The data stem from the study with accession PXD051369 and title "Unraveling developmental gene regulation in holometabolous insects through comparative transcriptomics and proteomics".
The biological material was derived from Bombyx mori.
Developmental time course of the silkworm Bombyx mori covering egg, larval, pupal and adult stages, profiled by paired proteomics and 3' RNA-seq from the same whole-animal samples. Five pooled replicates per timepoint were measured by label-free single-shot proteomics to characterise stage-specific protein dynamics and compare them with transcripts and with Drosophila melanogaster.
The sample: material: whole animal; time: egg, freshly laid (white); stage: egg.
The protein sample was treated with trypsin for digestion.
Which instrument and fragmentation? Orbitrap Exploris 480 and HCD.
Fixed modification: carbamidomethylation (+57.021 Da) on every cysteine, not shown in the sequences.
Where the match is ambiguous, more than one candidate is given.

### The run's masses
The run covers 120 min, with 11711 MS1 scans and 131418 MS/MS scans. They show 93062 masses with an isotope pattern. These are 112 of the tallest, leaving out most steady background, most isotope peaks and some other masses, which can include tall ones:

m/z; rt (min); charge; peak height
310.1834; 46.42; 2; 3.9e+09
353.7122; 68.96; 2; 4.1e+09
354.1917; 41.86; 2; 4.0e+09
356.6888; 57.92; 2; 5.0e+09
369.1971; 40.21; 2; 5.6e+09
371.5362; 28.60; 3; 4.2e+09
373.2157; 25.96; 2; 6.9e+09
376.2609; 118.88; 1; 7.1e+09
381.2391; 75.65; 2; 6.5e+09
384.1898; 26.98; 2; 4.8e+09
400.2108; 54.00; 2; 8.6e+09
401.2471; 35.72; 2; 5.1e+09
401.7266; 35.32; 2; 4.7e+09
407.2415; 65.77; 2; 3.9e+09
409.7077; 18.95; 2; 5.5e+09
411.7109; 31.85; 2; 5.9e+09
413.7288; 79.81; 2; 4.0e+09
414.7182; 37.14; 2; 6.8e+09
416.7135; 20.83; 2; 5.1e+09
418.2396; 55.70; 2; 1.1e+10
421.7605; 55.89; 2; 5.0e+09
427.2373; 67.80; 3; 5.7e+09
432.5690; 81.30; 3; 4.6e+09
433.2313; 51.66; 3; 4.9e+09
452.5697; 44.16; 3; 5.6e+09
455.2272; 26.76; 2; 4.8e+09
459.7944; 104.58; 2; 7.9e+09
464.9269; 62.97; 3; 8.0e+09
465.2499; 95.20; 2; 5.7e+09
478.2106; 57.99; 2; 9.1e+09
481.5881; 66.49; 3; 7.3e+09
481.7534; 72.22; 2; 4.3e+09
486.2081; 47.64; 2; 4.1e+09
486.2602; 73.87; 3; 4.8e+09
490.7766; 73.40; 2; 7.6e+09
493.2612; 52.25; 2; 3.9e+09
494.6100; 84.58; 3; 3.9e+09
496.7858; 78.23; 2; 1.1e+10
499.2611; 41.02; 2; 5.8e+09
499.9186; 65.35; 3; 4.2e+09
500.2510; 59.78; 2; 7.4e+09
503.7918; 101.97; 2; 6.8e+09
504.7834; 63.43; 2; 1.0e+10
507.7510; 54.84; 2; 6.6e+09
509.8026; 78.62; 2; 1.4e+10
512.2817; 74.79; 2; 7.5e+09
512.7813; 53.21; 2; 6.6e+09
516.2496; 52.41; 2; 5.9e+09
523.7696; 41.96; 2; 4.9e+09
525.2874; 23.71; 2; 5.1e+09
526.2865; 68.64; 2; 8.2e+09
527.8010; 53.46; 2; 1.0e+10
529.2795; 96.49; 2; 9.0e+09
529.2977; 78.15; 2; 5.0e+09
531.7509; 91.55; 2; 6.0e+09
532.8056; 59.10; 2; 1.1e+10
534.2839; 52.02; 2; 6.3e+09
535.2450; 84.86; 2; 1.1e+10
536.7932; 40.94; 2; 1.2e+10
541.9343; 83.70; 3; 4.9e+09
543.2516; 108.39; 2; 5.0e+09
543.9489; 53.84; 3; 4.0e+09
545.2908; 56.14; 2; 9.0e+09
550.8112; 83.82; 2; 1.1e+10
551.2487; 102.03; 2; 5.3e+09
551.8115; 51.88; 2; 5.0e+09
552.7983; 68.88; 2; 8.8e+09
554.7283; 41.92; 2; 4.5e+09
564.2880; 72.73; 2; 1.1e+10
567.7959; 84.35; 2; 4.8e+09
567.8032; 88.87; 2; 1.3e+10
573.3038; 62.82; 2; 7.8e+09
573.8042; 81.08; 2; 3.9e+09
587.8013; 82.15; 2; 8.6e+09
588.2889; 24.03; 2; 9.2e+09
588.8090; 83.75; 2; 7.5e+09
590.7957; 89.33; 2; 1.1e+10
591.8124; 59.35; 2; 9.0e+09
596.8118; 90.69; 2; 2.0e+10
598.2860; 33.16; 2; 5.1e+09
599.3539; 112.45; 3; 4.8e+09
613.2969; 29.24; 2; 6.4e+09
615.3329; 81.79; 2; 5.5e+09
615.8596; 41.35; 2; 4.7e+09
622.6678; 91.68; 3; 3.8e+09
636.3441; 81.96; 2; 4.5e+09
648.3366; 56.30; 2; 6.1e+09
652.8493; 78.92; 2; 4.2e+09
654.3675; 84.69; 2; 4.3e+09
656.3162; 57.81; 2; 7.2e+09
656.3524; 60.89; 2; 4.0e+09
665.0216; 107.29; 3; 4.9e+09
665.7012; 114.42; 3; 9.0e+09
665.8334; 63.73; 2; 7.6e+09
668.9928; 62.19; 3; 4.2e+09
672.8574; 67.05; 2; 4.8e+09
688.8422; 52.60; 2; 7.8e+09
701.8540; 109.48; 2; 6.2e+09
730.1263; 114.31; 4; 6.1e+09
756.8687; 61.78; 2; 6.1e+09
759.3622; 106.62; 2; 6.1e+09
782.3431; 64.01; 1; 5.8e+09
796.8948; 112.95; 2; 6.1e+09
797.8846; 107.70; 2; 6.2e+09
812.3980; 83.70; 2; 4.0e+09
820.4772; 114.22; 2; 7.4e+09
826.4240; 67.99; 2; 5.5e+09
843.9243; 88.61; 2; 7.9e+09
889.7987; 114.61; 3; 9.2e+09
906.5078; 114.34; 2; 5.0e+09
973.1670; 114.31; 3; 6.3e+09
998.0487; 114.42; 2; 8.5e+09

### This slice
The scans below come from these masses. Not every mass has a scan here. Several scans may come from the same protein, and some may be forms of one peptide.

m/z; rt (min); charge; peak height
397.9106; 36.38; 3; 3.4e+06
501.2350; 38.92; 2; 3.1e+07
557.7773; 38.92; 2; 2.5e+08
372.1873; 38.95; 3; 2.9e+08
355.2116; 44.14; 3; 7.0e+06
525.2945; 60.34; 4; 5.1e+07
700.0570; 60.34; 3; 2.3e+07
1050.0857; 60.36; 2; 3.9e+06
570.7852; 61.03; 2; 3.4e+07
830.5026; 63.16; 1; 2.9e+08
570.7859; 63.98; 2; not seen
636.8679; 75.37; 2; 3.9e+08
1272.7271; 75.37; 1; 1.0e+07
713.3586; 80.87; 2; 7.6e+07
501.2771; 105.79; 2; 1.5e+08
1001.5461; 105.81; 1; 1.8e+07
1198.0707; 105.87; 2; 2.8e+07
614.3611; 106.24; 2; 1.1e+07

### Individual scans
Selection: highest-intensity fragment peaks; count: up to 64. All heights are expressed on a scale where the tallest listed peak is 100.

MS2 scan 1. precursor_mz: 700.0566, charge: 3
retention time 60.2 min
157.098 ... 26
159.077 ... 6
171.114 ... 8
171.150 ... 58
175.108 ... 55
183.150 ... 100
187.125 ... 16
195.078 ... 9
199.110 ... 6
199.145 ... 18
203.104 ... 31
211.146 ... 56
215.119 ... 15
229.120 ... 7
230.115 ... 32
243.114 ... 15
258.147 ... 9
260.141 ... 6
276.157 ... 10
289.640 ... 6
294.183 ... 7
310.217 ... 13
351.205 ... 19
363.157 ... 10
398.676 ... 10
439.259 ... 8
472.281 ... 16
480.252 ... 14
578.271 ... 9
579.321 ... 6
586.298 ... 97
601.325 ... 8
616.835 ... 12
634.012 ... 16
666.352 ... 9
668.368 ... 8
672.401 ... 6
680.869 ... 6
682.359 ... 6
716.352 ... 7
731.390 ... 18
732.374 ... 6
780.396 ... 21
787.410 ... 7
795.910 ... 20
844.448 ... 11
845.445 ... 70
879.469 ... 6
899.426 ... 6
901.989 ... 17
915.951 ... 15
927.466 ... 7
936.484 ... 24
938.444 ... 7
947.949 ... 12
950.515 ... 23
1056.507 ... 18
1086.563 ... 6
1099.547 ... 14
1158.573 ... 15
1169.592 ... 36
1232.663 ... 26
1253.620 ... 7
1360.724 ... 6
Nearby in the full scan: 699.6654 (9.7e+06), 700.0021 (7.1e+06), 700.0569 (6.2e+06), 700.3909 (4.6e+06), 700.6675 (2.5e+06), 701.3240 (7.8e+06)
Ions assigned: 171.150 a2, 199.145 b2, 230.115 internal TGA, 258.147 y2-H2O, 276.157 y2, 310.217 internal VPI, 439.259 internal PIVE, 472.281 y4, 601.325 y5, 616.835 y10^2, 634.012 y17^3, 680.869 y12^2, 716.352 y6, 731.390 y13^2, 795.910 y14^2, 844.448 y7, 845.445 y15^2, 901.989 y16^2, 950.515 y17^2, 1232.663 y10, 1360.724 y12
Suggested sequence: VVPIVETGAPYKKDEPVEK
Posterior probability: 99%
Protein: SHSP domain-containing protein (A0A8R2LV58)
Another precursor seems to contribute: TTPTQNHM(ox)AYGVNSVEGFK, 3+, precursor 699.67. Ions: 203.104 b2, 294.183 y2, 351.205 y3, 480.252 y4, 579.321 y5, 666.352 y6, 780.396 y7, 879.469 y8, 936.484 y9, 1099.547 y10

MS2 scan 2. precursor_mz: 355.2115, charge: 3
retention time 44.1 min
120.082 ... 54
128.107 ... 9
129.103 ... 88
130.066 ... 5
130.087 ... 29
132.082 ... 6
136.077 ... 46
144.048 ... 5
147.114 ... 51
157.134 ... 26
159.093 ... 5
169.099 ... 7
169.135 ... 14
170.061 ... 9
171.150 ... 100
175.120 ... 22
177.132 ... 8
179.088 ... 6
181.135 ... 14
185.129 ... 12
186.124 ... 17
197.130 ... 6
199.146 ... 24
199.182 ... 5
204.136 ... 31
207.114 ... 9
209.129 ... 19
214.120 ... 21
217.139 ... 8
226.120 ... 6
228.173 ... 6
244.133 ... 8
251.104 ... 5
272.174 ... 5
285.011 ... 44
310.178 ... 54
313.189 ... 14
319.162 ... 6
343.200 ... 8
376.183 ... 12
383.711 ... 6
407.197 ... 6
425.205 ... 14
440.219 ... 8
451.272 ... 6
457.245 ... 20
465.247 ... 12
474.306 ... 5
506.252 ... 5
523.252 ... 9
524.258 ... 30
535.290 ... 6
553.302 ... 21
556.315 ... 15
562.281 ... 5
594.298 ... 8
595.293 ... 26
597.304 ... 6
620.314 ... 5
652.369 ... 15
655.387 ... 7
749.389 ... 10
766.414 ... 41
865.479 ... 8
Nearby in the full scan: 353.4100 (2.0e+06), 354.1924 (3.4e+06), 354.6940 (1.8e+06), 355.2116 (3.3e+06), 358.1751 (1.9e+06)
Ions assigned: 129.103 y1-H2O, 130.087 y1-NH3, 136.077 immonium Y, 147.114 y1, 171.150 a2, 181.135 b2-H2O, 199.146 b2, 310.178 y2, 313.189 internal VVN, 343.200 internal VKD, 383.711 y6^2, 407.197 y3-H2O, 425.205 y3, 457.245 internal NVKD, 535.290 y4-H2O, 553.302 y4, 652.369 y5, 749.389 y6-NH3, 766.414 y6, 865.479 y7
Suggested sequence: VVVNVKDYK
Posterior probability: 99%
Protein: SHSP domain-containing protein (A0A8R2LV58)

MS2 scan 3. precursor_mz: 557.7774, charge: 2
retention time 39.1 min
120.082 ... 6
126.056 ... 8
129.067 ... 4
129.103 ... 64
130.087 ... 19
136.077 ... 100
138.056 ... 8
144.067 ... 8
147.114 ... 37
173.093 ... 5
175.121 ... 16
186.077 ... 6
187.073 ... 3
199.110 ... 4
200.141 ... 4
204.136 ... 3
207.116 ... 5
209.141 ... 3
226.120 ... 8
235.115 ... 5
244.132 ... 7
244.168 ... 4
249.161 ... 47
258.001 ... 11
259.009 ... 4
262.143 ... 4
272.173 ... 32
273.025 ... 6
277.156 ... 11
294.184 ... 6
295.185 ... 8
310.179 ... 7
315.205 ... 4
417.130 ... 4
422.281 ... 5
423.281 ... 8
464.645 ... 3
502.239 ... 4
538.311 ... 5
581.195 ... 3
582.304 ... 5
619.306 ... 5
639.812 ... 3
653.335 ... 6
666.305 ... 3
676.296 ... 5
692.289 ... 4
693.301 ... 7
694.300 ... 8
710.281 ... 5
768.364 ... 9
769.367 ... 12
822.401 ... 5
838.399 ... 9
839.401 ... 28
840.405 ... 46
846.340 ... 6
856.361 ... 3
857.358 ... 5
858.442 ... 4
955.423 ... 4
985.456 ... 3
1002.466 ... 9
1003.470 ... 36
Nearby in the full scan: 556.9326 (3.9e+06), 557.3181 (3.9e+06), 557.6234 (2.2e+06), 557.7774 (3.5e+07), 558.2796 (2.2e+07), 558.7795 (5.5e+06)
Ions assigned: 120.082 immonium F, 129.103 y1-H2O, 130.087 y1-NH3, 136.077 immonium Y, 147.114 y1, 249.161 a2, 277.156 b2, 294.184 y2, 417.130 internal ADDD, 422.281 y3, 838.399 y7
Suggested sequence: IYADDDKFK
Posterior probability: 95%
Protein: SHSP domain-containing protein (A0A8R2LV58)

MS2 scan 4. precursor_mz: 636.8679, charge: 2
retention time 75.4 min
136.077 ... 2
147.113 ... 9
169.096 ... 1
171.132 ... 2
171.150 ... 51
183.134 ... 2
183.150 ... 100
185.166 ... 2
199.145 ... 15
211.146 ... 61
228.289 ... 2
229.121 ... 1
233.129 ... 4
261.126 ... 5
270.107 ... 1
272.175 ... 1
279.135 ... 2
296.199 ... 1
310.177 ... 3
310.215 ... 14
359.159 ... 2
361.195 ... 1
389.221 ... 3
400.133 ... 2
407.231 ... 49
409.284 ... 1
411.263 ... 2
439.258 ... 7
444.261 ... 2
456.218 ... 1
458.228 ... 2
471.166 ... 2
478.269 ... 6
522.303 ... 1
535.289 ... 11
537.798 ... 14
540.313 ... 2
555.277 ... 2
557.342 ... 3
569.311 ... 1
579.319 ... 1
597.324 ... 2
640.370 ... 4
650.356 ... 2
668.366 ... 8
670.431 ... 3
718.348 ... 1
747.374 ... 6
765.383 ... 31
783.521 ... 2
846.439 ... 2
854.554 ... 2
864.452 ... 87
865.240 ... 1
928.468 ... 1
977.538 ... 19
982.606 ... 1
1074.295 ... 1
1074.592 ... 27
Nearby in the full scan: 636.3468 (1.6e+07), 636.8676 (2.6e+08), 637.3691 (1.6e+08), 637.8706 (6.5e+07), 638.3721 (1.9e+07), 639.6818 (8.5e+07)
Relative to scan 1, the neutral mass is about 825.43 Da lighter. Recurring here: that scan's b2. Moved by the same mass, divided by the ion's charge: scan 1's y10 to 407.231 (y3 here), y12 to 535.289 (y5 here), y17^2 to 537.798 (y10^2 here).
Ions assigned: 136.077 immonium Y, 147.113 y1, 171.150 a2, 183.150 internal PI-CO, 199.145 b2, 211.146 internal PI, 229.121 internal VE, 233.129 internal PY-CO, 261.126 internal PY, 296.199 b3, 310.177 y2, 310.215 internal VPI, 359.159 internal ETGA, 389.221 y3-H2O, 407.231 y3, 409.284 b4, 439.258 internal PIVE, 478.269 y4, 535.289 y5, 537.798 y10^2, 597.324 internal PIVETG, 747.374 y7-H2O, 765.383 y7, 846.439 y8-H2O, 864.452 y8, 977.538 y9, 1074.592 y10
Suggested sequence: VVPIVETGAPYK
Posterior probability: 99%
Protein: SHSP domain-containing protein (A0A8R2LV58)
Another precursor seems to contribute: ECQALILAPTR, 2+, precursor 636.35. Ions: 444.261 y4, 557.342 y5, 670.431 y6, 854.554 y8, 982.606 y9

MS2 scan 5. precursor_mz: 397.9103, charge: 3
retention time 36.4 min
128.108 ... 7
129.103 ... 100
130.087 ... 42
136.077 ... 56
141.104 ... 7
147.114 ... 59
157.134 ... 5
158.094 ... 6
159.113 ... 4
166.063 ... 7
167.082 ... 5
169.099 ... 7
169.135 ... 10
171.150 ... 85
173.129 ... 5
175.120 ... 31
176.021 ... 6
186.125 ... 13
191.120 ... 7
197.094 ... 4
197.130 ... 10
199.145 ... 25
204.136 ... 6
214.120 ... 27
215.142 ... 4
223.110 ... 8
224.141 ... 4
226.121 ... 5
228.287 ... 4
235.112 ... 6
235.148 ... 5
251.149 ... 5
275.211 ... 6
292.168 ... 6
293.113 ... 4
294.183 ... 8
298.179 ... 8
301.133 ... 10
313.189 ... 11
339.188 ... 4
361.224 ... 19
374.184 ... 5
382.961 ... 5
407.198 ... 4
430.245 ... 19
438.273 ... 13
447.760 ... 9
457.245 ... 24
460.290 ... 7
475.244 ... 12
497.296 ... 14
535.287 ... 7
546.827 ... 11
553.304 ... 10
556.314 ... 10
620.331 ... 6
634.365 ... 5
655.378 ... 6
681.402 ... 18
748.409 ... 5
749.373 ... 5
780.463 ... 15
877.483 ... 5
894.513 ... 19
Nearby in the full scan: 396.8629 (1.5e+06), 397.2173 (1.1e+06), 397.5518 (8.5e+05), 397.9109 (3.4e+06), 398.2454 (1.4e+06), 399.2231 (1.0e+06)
Relative to scan 2, the neutral mass is about 128.10 Da heavier. The peaks in common include that scan's b2 and y1. Shifted by that mass: that scan's y2 to 438.273 (y3 here), y3 to 553.304 (y4 here), y4 to 681.402 (y5 here), y5 to 780.463 (y6 here), y6 to 894.513 (y7 here).
Ions assigned: 129.103 y1-H2O, 130.087 y1-NH3, 136.077 immonium Y, 147.114 y1, 171.150 a2, 186.125 internal VN-CO, 199.145 b2, 214.120 internal VN, 275.211 y2, 292.168 internal YK, 313.189 internal VVN, 407.198 internal KDY, 438.273 y3, 447.760 y7^2, 457.245 internal NVKD, 497.296 y8^2, 535.287 y4-H2O, 546.827 y9^2, 553.304 y4, 681.402 y5, 780.463 y6, 877.483 y7-NH3, 894.513 y7
Suggested sequence: VVVNVKDYKK
Posterior probability: 99%
Protein: SHSP domain-containing protein (A0A8R2LV58)

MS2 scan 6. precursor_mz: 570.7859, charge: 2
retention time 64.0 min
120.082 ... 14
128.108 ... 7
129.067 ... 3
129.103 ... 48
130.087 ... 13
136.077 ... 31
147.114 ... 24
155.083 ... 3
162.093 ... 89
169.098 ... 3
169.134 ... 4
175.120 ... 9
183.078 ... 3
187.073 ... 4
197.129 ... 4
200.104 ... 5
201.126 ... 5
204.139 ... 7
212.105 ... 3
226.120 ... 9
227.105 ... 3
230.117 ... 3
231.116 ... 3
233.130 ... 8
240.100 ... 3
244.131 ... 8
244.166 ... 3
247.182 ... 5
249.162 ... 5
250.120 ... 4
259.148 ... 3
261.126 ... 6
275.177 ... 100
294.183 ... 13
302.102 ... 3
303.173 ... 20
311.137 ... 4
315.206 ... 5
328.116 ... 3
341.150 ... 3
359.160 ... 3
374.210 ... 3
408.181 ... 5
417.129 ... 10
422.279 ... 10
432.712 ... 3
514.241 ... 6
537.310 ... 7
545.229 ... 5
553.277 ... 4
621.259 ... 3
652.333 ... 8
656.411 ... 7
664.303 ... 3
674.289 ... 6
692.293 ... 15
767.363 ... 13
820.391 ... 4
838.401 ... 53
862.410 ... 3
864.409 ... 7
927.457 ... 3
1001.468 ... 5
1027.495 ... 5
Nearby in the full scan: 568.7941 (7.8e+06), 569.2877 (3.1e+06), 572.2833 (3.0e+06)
Relative to scan 3, the neutral mass is about 26.02 Da heavier. Shared peaks include scan 3's y1, y2, y3 and y7. Shifted by that mass: that scan's b2 to 303.173.
Ions assigned: 120.082 immonium F, 129.103 y1-H2O, 130.087 y1-NH3, 136.077 immonium Y, 147.114 y1, 187.073 internal AD, 244.131 internal DK, 275.177 a2, 294.183 y2, 302.102 internal ADD, 303.173 b2, 359.160 internal DDK, 374.210 b3, 417.129 internal ADDD, 422.279 y3, 537.310 y4, 652.333 y5, 767.363 y6, 820.391 y7-H2O, 838.401 y7, 1001.468 y8
Suggested sequence: (+26)-IYADDDKFK
Posterior probability: 65%
Protein: SHSP domain-containing protein (A0A8R2LV58), if the peptide is right

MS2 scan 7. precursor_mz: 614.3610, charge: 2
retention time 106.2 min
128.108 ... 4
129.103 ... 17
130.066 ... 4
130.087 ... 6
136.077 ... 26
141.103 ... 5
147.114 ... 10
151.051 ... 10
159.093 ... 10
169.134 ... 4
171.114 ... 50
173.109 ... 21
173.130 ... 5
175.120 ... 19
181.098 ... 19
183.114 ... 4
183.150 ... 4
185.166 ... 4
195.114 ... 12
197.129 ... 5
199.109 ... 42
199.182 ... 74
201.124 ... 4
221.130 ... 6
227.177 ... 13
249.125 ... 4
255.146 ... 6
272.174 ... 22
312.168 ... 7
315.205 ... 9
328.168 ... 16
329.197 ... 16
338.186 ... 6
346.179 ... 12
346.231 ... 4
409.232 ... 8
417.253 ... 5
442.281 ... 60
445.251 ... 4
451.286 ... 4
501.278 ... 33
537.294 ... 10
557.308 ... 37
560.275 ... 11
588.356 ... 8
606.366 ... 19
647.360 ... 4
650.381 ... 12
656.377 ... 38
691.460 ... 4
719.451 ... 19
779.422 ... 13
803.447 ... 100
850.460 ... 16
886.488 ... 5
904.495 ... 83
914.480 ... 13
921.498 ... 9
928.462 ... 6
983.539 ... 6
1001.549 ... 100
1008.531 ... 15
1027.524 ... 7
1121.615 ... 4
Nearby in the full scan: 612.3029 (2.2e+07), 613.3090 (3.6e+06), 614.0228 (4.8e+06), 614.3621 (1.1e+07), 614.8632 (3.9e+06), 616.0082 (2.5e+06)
Ions assigned: 171.114 internal IG, 175.120 y1, 181.098 internal PT-H2O, 199.109 internal PT, 199.182 a2, 221.130 internal TF-CO, 227.177 b2, 249.125 internal TF, 255.146 y2-NH3, 272.174 y2, 312.168 y3-NH3, 328.168 internal PTF-H2O, 329.197 y3, 346.179 internal PTF, 442.281 y4, 445.251 internal PTFV, 501.278 y9^2, 557.308 y5, 560.275 internal PTFVD, 656.377 y6, 803.447 y7, 886.488 y8-H2O, 904.495 y8, 983.539 y9-H2O, 1001.549 y9
Suggested sequence: LIPTFVDIGPR
Posterior probability: 99%
Protein: SHSP domain-containing protein (A0A8R2LV58)

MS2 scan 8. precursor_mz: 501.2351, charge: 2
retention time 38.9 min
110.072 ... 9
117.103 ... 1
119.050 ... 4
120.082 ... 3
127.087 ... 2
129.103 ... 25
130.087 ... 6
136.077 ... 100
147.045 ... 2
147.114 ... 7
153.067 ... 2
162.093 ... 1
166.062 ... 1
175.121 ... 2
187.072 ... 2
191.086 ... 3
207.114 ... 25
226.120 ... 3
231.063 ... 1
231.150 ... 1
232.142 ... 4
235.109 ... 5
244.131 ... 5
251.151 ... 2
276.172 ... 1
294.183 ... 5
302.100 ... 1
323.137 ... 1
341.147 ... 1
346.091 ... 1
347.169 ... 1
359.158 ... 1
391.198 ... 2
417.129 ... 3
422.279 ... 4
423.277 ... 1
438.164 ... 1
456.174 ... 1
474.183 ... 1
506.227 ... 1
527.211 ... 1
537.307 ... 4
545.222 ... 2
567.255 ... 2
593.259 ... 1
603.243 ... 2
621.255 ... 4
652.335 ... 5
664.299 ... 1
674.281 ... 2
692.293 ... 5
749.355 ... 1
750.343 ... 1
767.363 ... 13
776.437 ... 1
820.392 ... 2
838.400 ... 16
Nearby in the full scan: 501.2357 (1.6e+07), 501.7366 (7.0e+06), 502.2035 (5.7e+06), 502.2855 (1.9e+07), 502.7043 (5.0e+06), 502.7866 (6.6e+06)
Relative to scan 3, this peptide measures about 113.08 Da lighter. The two peak together, so the shorter may have broken off the longer in the ion source. Recurring here: that scan's y1, y2, y3 and y7.
Ions assigned: 120.082 immonium F, 129.103 y1-H2O, 130.087 y1-NH3, 136.077 immonium Y, 147.114 y1, 187.072 internal AD, 207.114 a2, 231.063 internal DD, 235.109 b2, 244.131 internal DK, 276.172 y2-H2O, 294.183 y2, 302.100 internal ADD, 346.091 internal DDD, 359.158 internal DDK, 391.198 internal DKF, 417.129 internal ADDD, 422.279 y3, 474.183 internal DDDK, 506.227 internal DDKF, 537.307 y4, 652.335 y5, 749.355 y6-H2O, 750.343 y6-NH3, 767.363 y6, 820.392 y7-H2O, 838.400 y7
Suggested sequence: YADDDKFK
Posterior probability: 99%
Protein: SHSP domain-containing protein (A0A8R2LV58)

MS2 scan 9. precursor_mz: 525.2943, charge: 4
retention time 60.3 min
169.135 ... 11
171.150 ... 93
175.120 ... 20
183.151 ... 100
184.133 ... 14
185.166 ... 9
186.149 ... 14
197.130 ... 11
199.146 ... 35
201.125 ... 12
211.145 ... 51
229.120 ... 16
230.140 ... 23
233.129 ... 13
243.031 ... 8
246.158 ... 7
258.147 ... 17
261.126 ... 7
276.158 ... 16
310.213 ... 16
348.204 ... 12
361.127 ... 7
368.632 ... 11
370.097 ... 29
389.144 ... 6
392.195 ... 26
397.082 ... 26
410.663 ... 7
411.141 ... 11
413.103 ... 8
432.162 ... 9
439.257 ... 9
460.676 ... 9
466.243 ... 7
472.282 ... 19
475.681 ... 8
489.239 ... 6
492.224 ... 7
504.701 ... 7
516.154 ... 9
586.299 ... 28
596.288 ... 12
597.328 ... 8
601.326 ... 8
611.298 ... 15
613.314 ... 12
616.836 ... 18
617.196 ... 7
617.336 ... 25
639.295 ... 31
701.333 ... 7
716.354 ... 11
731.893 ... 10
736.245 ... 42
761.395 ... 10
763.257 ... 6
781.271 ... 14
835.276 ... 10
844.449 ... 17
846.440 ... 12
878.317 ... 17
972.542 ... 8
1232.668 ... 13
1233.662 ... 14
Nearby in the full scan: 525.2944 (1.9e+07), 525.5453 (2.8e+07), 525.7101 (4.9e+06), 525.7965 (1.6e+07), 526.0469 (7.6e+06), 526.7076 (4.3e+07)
The same neutral mass as scan 1, at another charge and at about the same time. Recurring here: scan 1's b2, y2, y4, y5, y6, y7, y10 and y10^2.
Ions assigned: 171.150 a2, 199.146 b2, 258.147 y2-H2O, 276.158 y2, 310.213 internal VPI, 439.257 internal PIVE, 472.282 y4, 597.328 internal PIVETG, 601.326 y5, 616.836 y10^2, 617.336 y10^2 M+1, 716.354 y6, 761.395 internal PYKKDE, 844.449 y7, 972.542 y8, 1232.668 y10, 1233.662 y10 M+1
Suggested sequence: VVPIVETGAPYKKDEPVEK
Posterior probability: 90%
Protein: SHSP domain-containing protein (A0A8R2LV58)

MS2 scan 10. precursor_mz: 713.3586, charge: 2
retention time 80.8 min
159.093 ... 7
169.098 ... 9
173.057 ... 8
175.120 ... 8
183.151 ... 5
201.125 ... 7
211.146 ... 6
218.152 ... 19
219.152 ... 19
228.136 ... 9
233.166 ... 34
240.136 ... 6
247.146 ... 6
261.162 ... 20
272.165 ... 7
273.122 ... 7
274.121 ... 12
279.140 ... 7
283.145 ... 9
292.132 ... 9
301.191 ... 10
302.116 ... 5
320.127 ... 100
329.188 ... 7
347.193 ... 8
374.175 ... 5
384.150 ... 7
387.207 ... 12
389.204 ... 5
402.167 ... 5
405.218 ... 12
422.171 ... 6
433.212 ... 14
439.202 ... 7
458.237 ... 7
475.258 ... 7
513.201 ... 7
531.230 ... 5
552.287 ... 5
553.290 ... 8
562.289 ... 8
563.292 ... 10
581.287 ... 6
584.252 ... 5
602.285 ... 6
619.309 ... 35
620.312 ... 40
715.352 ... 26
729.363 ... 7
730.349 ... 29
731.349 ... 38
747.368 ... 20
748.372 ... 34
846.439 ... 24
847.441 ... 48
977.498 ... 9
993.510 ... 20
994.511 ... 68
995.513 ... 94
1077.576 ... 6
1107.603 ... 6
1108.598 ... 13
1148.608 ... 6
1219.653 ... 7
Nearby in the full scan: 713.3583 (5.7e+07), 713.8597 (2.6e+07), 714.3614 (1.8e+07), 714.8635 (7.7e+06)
Ions assigned: 173.057 b2, 201.125 y2-NH3, 218.152 y2, 273.122 internal QGS, 292.132 a3, 302.116 b3-H2O, 320.127 b3, 329.188 y3-H2O, 347.193 y3, 402.167 internal GSQE, 405.218 a4, 433.212 b4, 475.258 y4, 562.289 y5, 602.285 y6-NH3, 619.309 y6, 729.363 y7-H2O, 730.349 y7-NH3, 747.368 y7, 846.439 y8, 993.510 y9
Suggested sequence: GDFIFVQGSQEAK
Posterior probability: 99%
Protein: SHSP domain-containing protein (A0A8R2LV58)

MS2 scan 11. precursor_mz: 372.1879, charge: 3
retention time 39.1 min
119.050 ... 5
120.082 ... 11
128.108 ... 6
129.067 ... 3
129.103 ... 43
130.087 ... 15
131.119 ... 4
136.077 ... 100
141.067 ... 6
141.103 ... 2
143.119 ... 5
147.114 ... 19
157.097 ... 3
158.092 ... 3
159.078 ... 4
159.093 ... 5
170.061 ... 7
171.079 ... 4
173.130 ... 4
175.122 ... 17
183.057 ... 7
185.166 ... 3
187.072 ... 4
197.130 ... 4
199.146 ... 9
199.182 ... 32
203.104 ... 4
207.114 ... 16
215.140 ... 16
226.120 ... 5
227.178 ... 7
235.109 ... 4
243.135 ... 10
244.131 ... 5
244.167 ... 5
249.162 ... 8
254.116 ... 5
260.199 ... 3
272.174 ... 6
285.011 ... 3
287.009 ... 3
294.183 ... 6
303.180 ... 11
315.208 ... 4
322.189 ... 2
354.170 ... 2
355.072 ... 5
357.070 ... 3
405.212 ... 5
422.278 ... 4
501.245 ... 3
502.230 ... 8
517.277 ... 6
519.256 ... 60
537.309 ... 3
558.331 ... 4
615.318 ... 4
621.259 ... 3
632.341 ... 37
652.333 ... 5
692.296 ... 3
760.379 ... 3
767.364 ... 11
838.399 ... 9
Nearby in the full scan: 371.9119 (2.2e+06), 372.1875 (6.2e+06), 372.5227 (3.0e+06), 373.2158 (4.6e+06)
The same neutral mass as scan 3, in a different charge state and at about the same time. Shared peaks include that scan's y1, y2, y3 and y7.
Ions assigned: 120.082 immonium F, 129.103 y1-H2O, 130.087 y1-NH3, 136.077 immonium Y, 147.114 y1, 249.162 a2, 294.183 y2, 422.278 y3, 537.309 y4, 652.333 y5, 767.364 y6, 838.399 y7
Suggested sequence: IYADDDKFK
Posterior probability: 99%
Protein: SHSP domain-containing protein (A0A8R2LV58)

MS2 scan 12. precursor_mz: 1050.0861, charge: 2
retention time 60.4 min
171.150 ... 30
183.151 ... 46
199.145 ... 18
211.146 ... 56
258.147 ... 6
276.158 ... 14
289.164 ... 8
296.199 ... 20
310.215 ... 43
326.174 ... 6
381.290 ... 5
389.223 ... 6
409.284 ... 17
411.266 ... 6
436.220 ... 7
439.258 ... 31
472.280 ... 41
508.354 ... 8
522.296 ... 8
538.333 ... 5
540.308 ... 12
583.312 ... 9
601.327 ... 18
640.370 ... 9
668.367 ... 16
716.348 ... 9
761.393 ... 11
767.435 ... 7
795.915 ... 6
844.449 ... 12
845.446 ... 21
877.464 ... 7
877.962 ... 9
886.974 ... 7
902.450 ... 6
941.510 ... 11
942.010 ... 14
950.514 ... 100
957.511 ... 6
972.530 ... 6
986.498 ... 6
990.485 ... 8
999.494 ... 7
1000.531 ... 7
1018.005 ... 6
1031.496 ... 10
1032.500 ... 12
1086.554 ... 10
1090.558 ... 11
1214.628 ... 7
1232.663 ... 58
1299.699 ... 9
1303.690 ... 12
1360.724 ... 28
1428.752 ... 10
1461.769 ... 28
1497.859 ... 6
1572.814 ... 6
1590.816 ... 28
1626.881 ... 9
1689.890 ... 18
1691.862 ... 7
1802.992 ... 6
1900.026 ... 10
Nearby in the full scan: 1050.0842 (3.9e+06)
Ions assigned: 171.150 a2, 183.151 internal PI-CO, 199.145 b2, 211.146 internal PI, 258.147 y2-H2O, 276.158 y2, 296.199 b3, 310.215 internal VPI, 326.174 internal EPV, 381.290 a4, 389.223 internal PYK, 409.284 b4, 439.258 internal PIVE, 472.280 y4, 508.354 b5, 540.308 internal PIVET, 583.312 y5-H2O, 601.327 y5, 716.348 y6, 761.393 internal PYKKDE, 795.915 y14^2, 844.449 y7, 845.446 y15^2, 941.510 y17-H2O^2, 942.010 y17-NH3^2, 950.514 y17^2, 1232.663 y10, 1303.690 y11, 1360.724 y12, 1461.769 y13, 1497.859 b14, 1572.814 y14-H2O, 1590.816 y14, 1626.881 b15, 1689.890 y15, 1900.026 y17
Suggested sequence: VVPIVETGAPYKKDEPVEK picked at isotope +1
Posterior probability: 99%
Protein: SHSP domain-containing protein (A0A8R2LV58)

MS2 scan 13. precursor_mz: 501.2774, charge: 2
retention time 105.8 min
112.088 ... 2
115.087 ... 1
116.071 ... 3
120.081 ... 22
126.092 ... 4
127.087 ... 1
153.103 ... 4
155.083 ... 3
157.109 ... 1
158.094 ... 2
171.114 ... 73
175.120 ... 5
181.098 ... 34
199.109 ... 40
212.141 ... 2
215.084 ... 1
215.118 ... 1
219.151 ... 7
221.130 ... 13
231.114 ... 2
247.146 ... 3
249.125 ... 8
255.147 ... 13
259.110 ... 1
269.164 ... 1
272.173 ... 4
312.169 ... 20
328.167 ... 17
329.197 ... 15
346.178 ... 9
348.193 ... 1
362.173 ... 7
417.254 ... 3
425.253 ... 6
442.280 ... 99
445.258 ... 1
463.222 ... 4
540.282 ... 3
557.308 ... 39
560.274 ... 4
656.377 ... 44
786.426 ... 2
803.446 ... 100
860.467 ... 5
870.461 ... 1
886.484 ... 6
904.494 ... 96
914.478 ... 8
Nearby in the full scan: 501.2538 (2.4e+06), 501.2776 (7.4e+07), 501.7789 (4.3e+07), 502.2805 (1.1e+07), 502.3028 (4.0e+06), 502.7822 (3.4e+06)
Relative to scan 7, the neutral mass is about 226.17 Da lighter. Shared peaks include that scan's y1, y2, y3, y4, y5, y6, y7 and y8.
Ions assigned: 112.088 immonium R-NH3, 120.081 immonium F, 127.087 internal GP-CO, 155.083 internal GP, 157.109 y1-H2O, 158.094 y1-NH3, 171.114 a2, 175.120 y1, 181.098 b2-H2O, 199.109 b2, 219.151 internal FV-CO, 221.130 internal TF-CO, 231.114 internal TF-H2O, 247.146 internal FV, 249.125 internal TF, 255.147 y2-NH3, 272.173 y2, 312.169 y3-NH3, 328.167 b3-H2O, 329.197 y3, 346.178 b3, 348.193 internal TFV, 362.173 internal FVD, 425.253 y4-NH3, 442.280 y4, 463.222 internal TFVD, 540.282 y5-NH3, 557.308 y5, 560.274 b5, 656.377 y6, 786.426 y7-NH3, 803.446 y7, 886.484 y8-H2O, 904.494 y8
Suggested sequence: PTFVDIGPR
Posterior probability: 99%
Protein: SHSP domain-containing protein (A0A8R2LV58)

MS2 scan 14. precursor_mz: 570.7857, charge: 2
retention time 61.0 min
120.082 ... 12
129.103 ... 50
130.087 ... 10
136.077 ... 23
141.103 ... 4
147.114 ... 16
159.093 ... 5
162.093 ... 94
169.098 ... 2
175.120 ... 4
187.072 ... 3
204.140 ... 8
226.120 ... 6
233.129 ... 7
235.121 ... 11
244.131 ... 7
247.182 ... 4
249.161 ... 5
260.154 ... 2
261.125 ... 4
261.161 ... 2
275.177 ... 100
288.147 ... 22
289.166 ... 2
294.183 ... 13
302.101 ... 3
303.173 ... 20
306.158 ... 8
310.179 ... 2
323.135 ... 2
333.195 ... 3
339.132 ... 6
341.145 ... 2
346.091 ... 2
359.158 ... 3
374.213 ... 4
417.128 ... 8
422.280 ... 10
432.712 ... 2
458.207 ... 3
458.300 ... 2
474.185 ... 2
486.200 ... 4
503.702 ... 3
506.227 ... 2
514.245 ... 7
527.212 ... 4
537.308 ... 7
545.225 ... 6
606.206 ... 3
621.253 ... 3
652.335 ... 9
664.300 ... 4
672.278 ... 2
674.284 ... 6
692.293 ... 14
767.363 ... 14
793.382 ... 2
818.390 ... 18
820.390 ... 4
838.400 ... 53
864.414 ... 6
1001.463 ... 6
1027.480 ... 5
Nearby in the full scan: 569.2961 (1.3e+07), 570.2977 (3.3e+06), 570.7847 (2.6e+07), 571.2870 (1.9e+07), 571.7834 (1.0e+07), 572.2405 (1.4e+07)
Ions assigned: 120.082 immonium F, 129.103 y1-H2O, 130.087 y1-NH3, 136.077 immonium Y, 147.114 y1, 187.072 internal AD, 244.131 internal DK, 260.154 y4-H2O^2, 275.177 a2, 294.183 y2, 302.101 internal ADD, 303.173 b2, 346.091 internal DDD, 359.158 internal DDK, 374.213 b3, 417.128 internal ADDD, 422.280 y3, 474.185 internal DDDK, 506.227 internal DDKF, 537.308 y4, 652.335 y5, 767.363 y6, 820.390 y7-H2O, 838.400 y7, 1001.463 y8
Suggested sequence: (+26)-IYADDDKFK
Posterior probability: 30%
Protein: SHSP domain-containing protein (A0A8R2LV58), if the peptide is right

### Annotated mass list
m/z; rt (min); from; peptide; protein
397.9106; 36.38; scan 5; VVVNVKDYKK; SHSP domain-containing protein (A0A8R2LV58)
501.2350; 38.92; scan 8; YADDDKFK; SHSP domain-containing protein (A0A8R2LV58)
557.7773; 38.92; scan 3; IYADDDKFK; SHSP domain-containing protein (A0A8R2LV58)
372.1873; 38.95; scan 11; IYADDDKFK; SHSP domain-containing protein (A0A8R2LV58)
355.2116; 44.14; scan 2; VVVNVKDYK; SHSP domain-containing protein (A0A8R2LV58)
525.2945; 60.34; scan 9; VVPIVETGAPYKKDEPVEK; SHSP domain-containing protein (A0A8R2LV58)
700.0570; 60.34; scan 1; VVPIVETGAPYKKDEPVEK; SHSP domain-containing protein (A0A8R2LV58)
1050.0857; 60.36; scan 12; VVPIVETGAPYKKDEPVEK picked at isotope +1; SHSP domain-containing protein (A0A8R2LV58)
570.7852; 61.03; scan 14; (+26)-IYADDDKFK (only a guess); SHSP domain-containing protein (A0A8R2LV58), if the peptide is right
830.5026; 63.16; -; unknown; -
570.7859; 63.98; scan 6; (+26)-IYADDDKFK (uncertain); SHSP domain-containing protein (A0A8R2LV58), if the peptide is right
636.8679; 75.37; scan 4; VVPIVETGAPYK; SHSP domain-containing protein (A0A8R2LV58)
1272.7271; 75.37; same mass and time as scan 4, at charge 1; VVPIVETGAPYK; SHSP domain-containing protein (A0A8R2LV58)
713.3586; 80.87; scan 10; GDFIFVQGSQEAK; SHSP domain-containing protein (A0A8R2LV58)
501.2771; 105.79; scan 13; PTFVDIGPR; SHSP domain-containing protein (A0A8R2LV58)
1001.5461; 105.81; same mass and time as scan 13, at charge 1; PTFVDIGPR; SHSP domain-containing protein (A0A8R2LV58)
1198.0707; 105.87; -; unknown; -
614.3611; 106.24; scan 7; LIPTFVDIGPR; SHSP domain-containing protein (A0A8R2LV58)

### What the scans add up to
- Scans 1, 2, 3, 4, 5, 7, 8, 9, 10, 11, 12 and 13: 9 peptides of SHSP domain-containing protein (A0A8R2LV58). These scans cover residues 60-89, 98-110 and 165-183 of its 241 residues. Scans 6 and 14 may belong here too.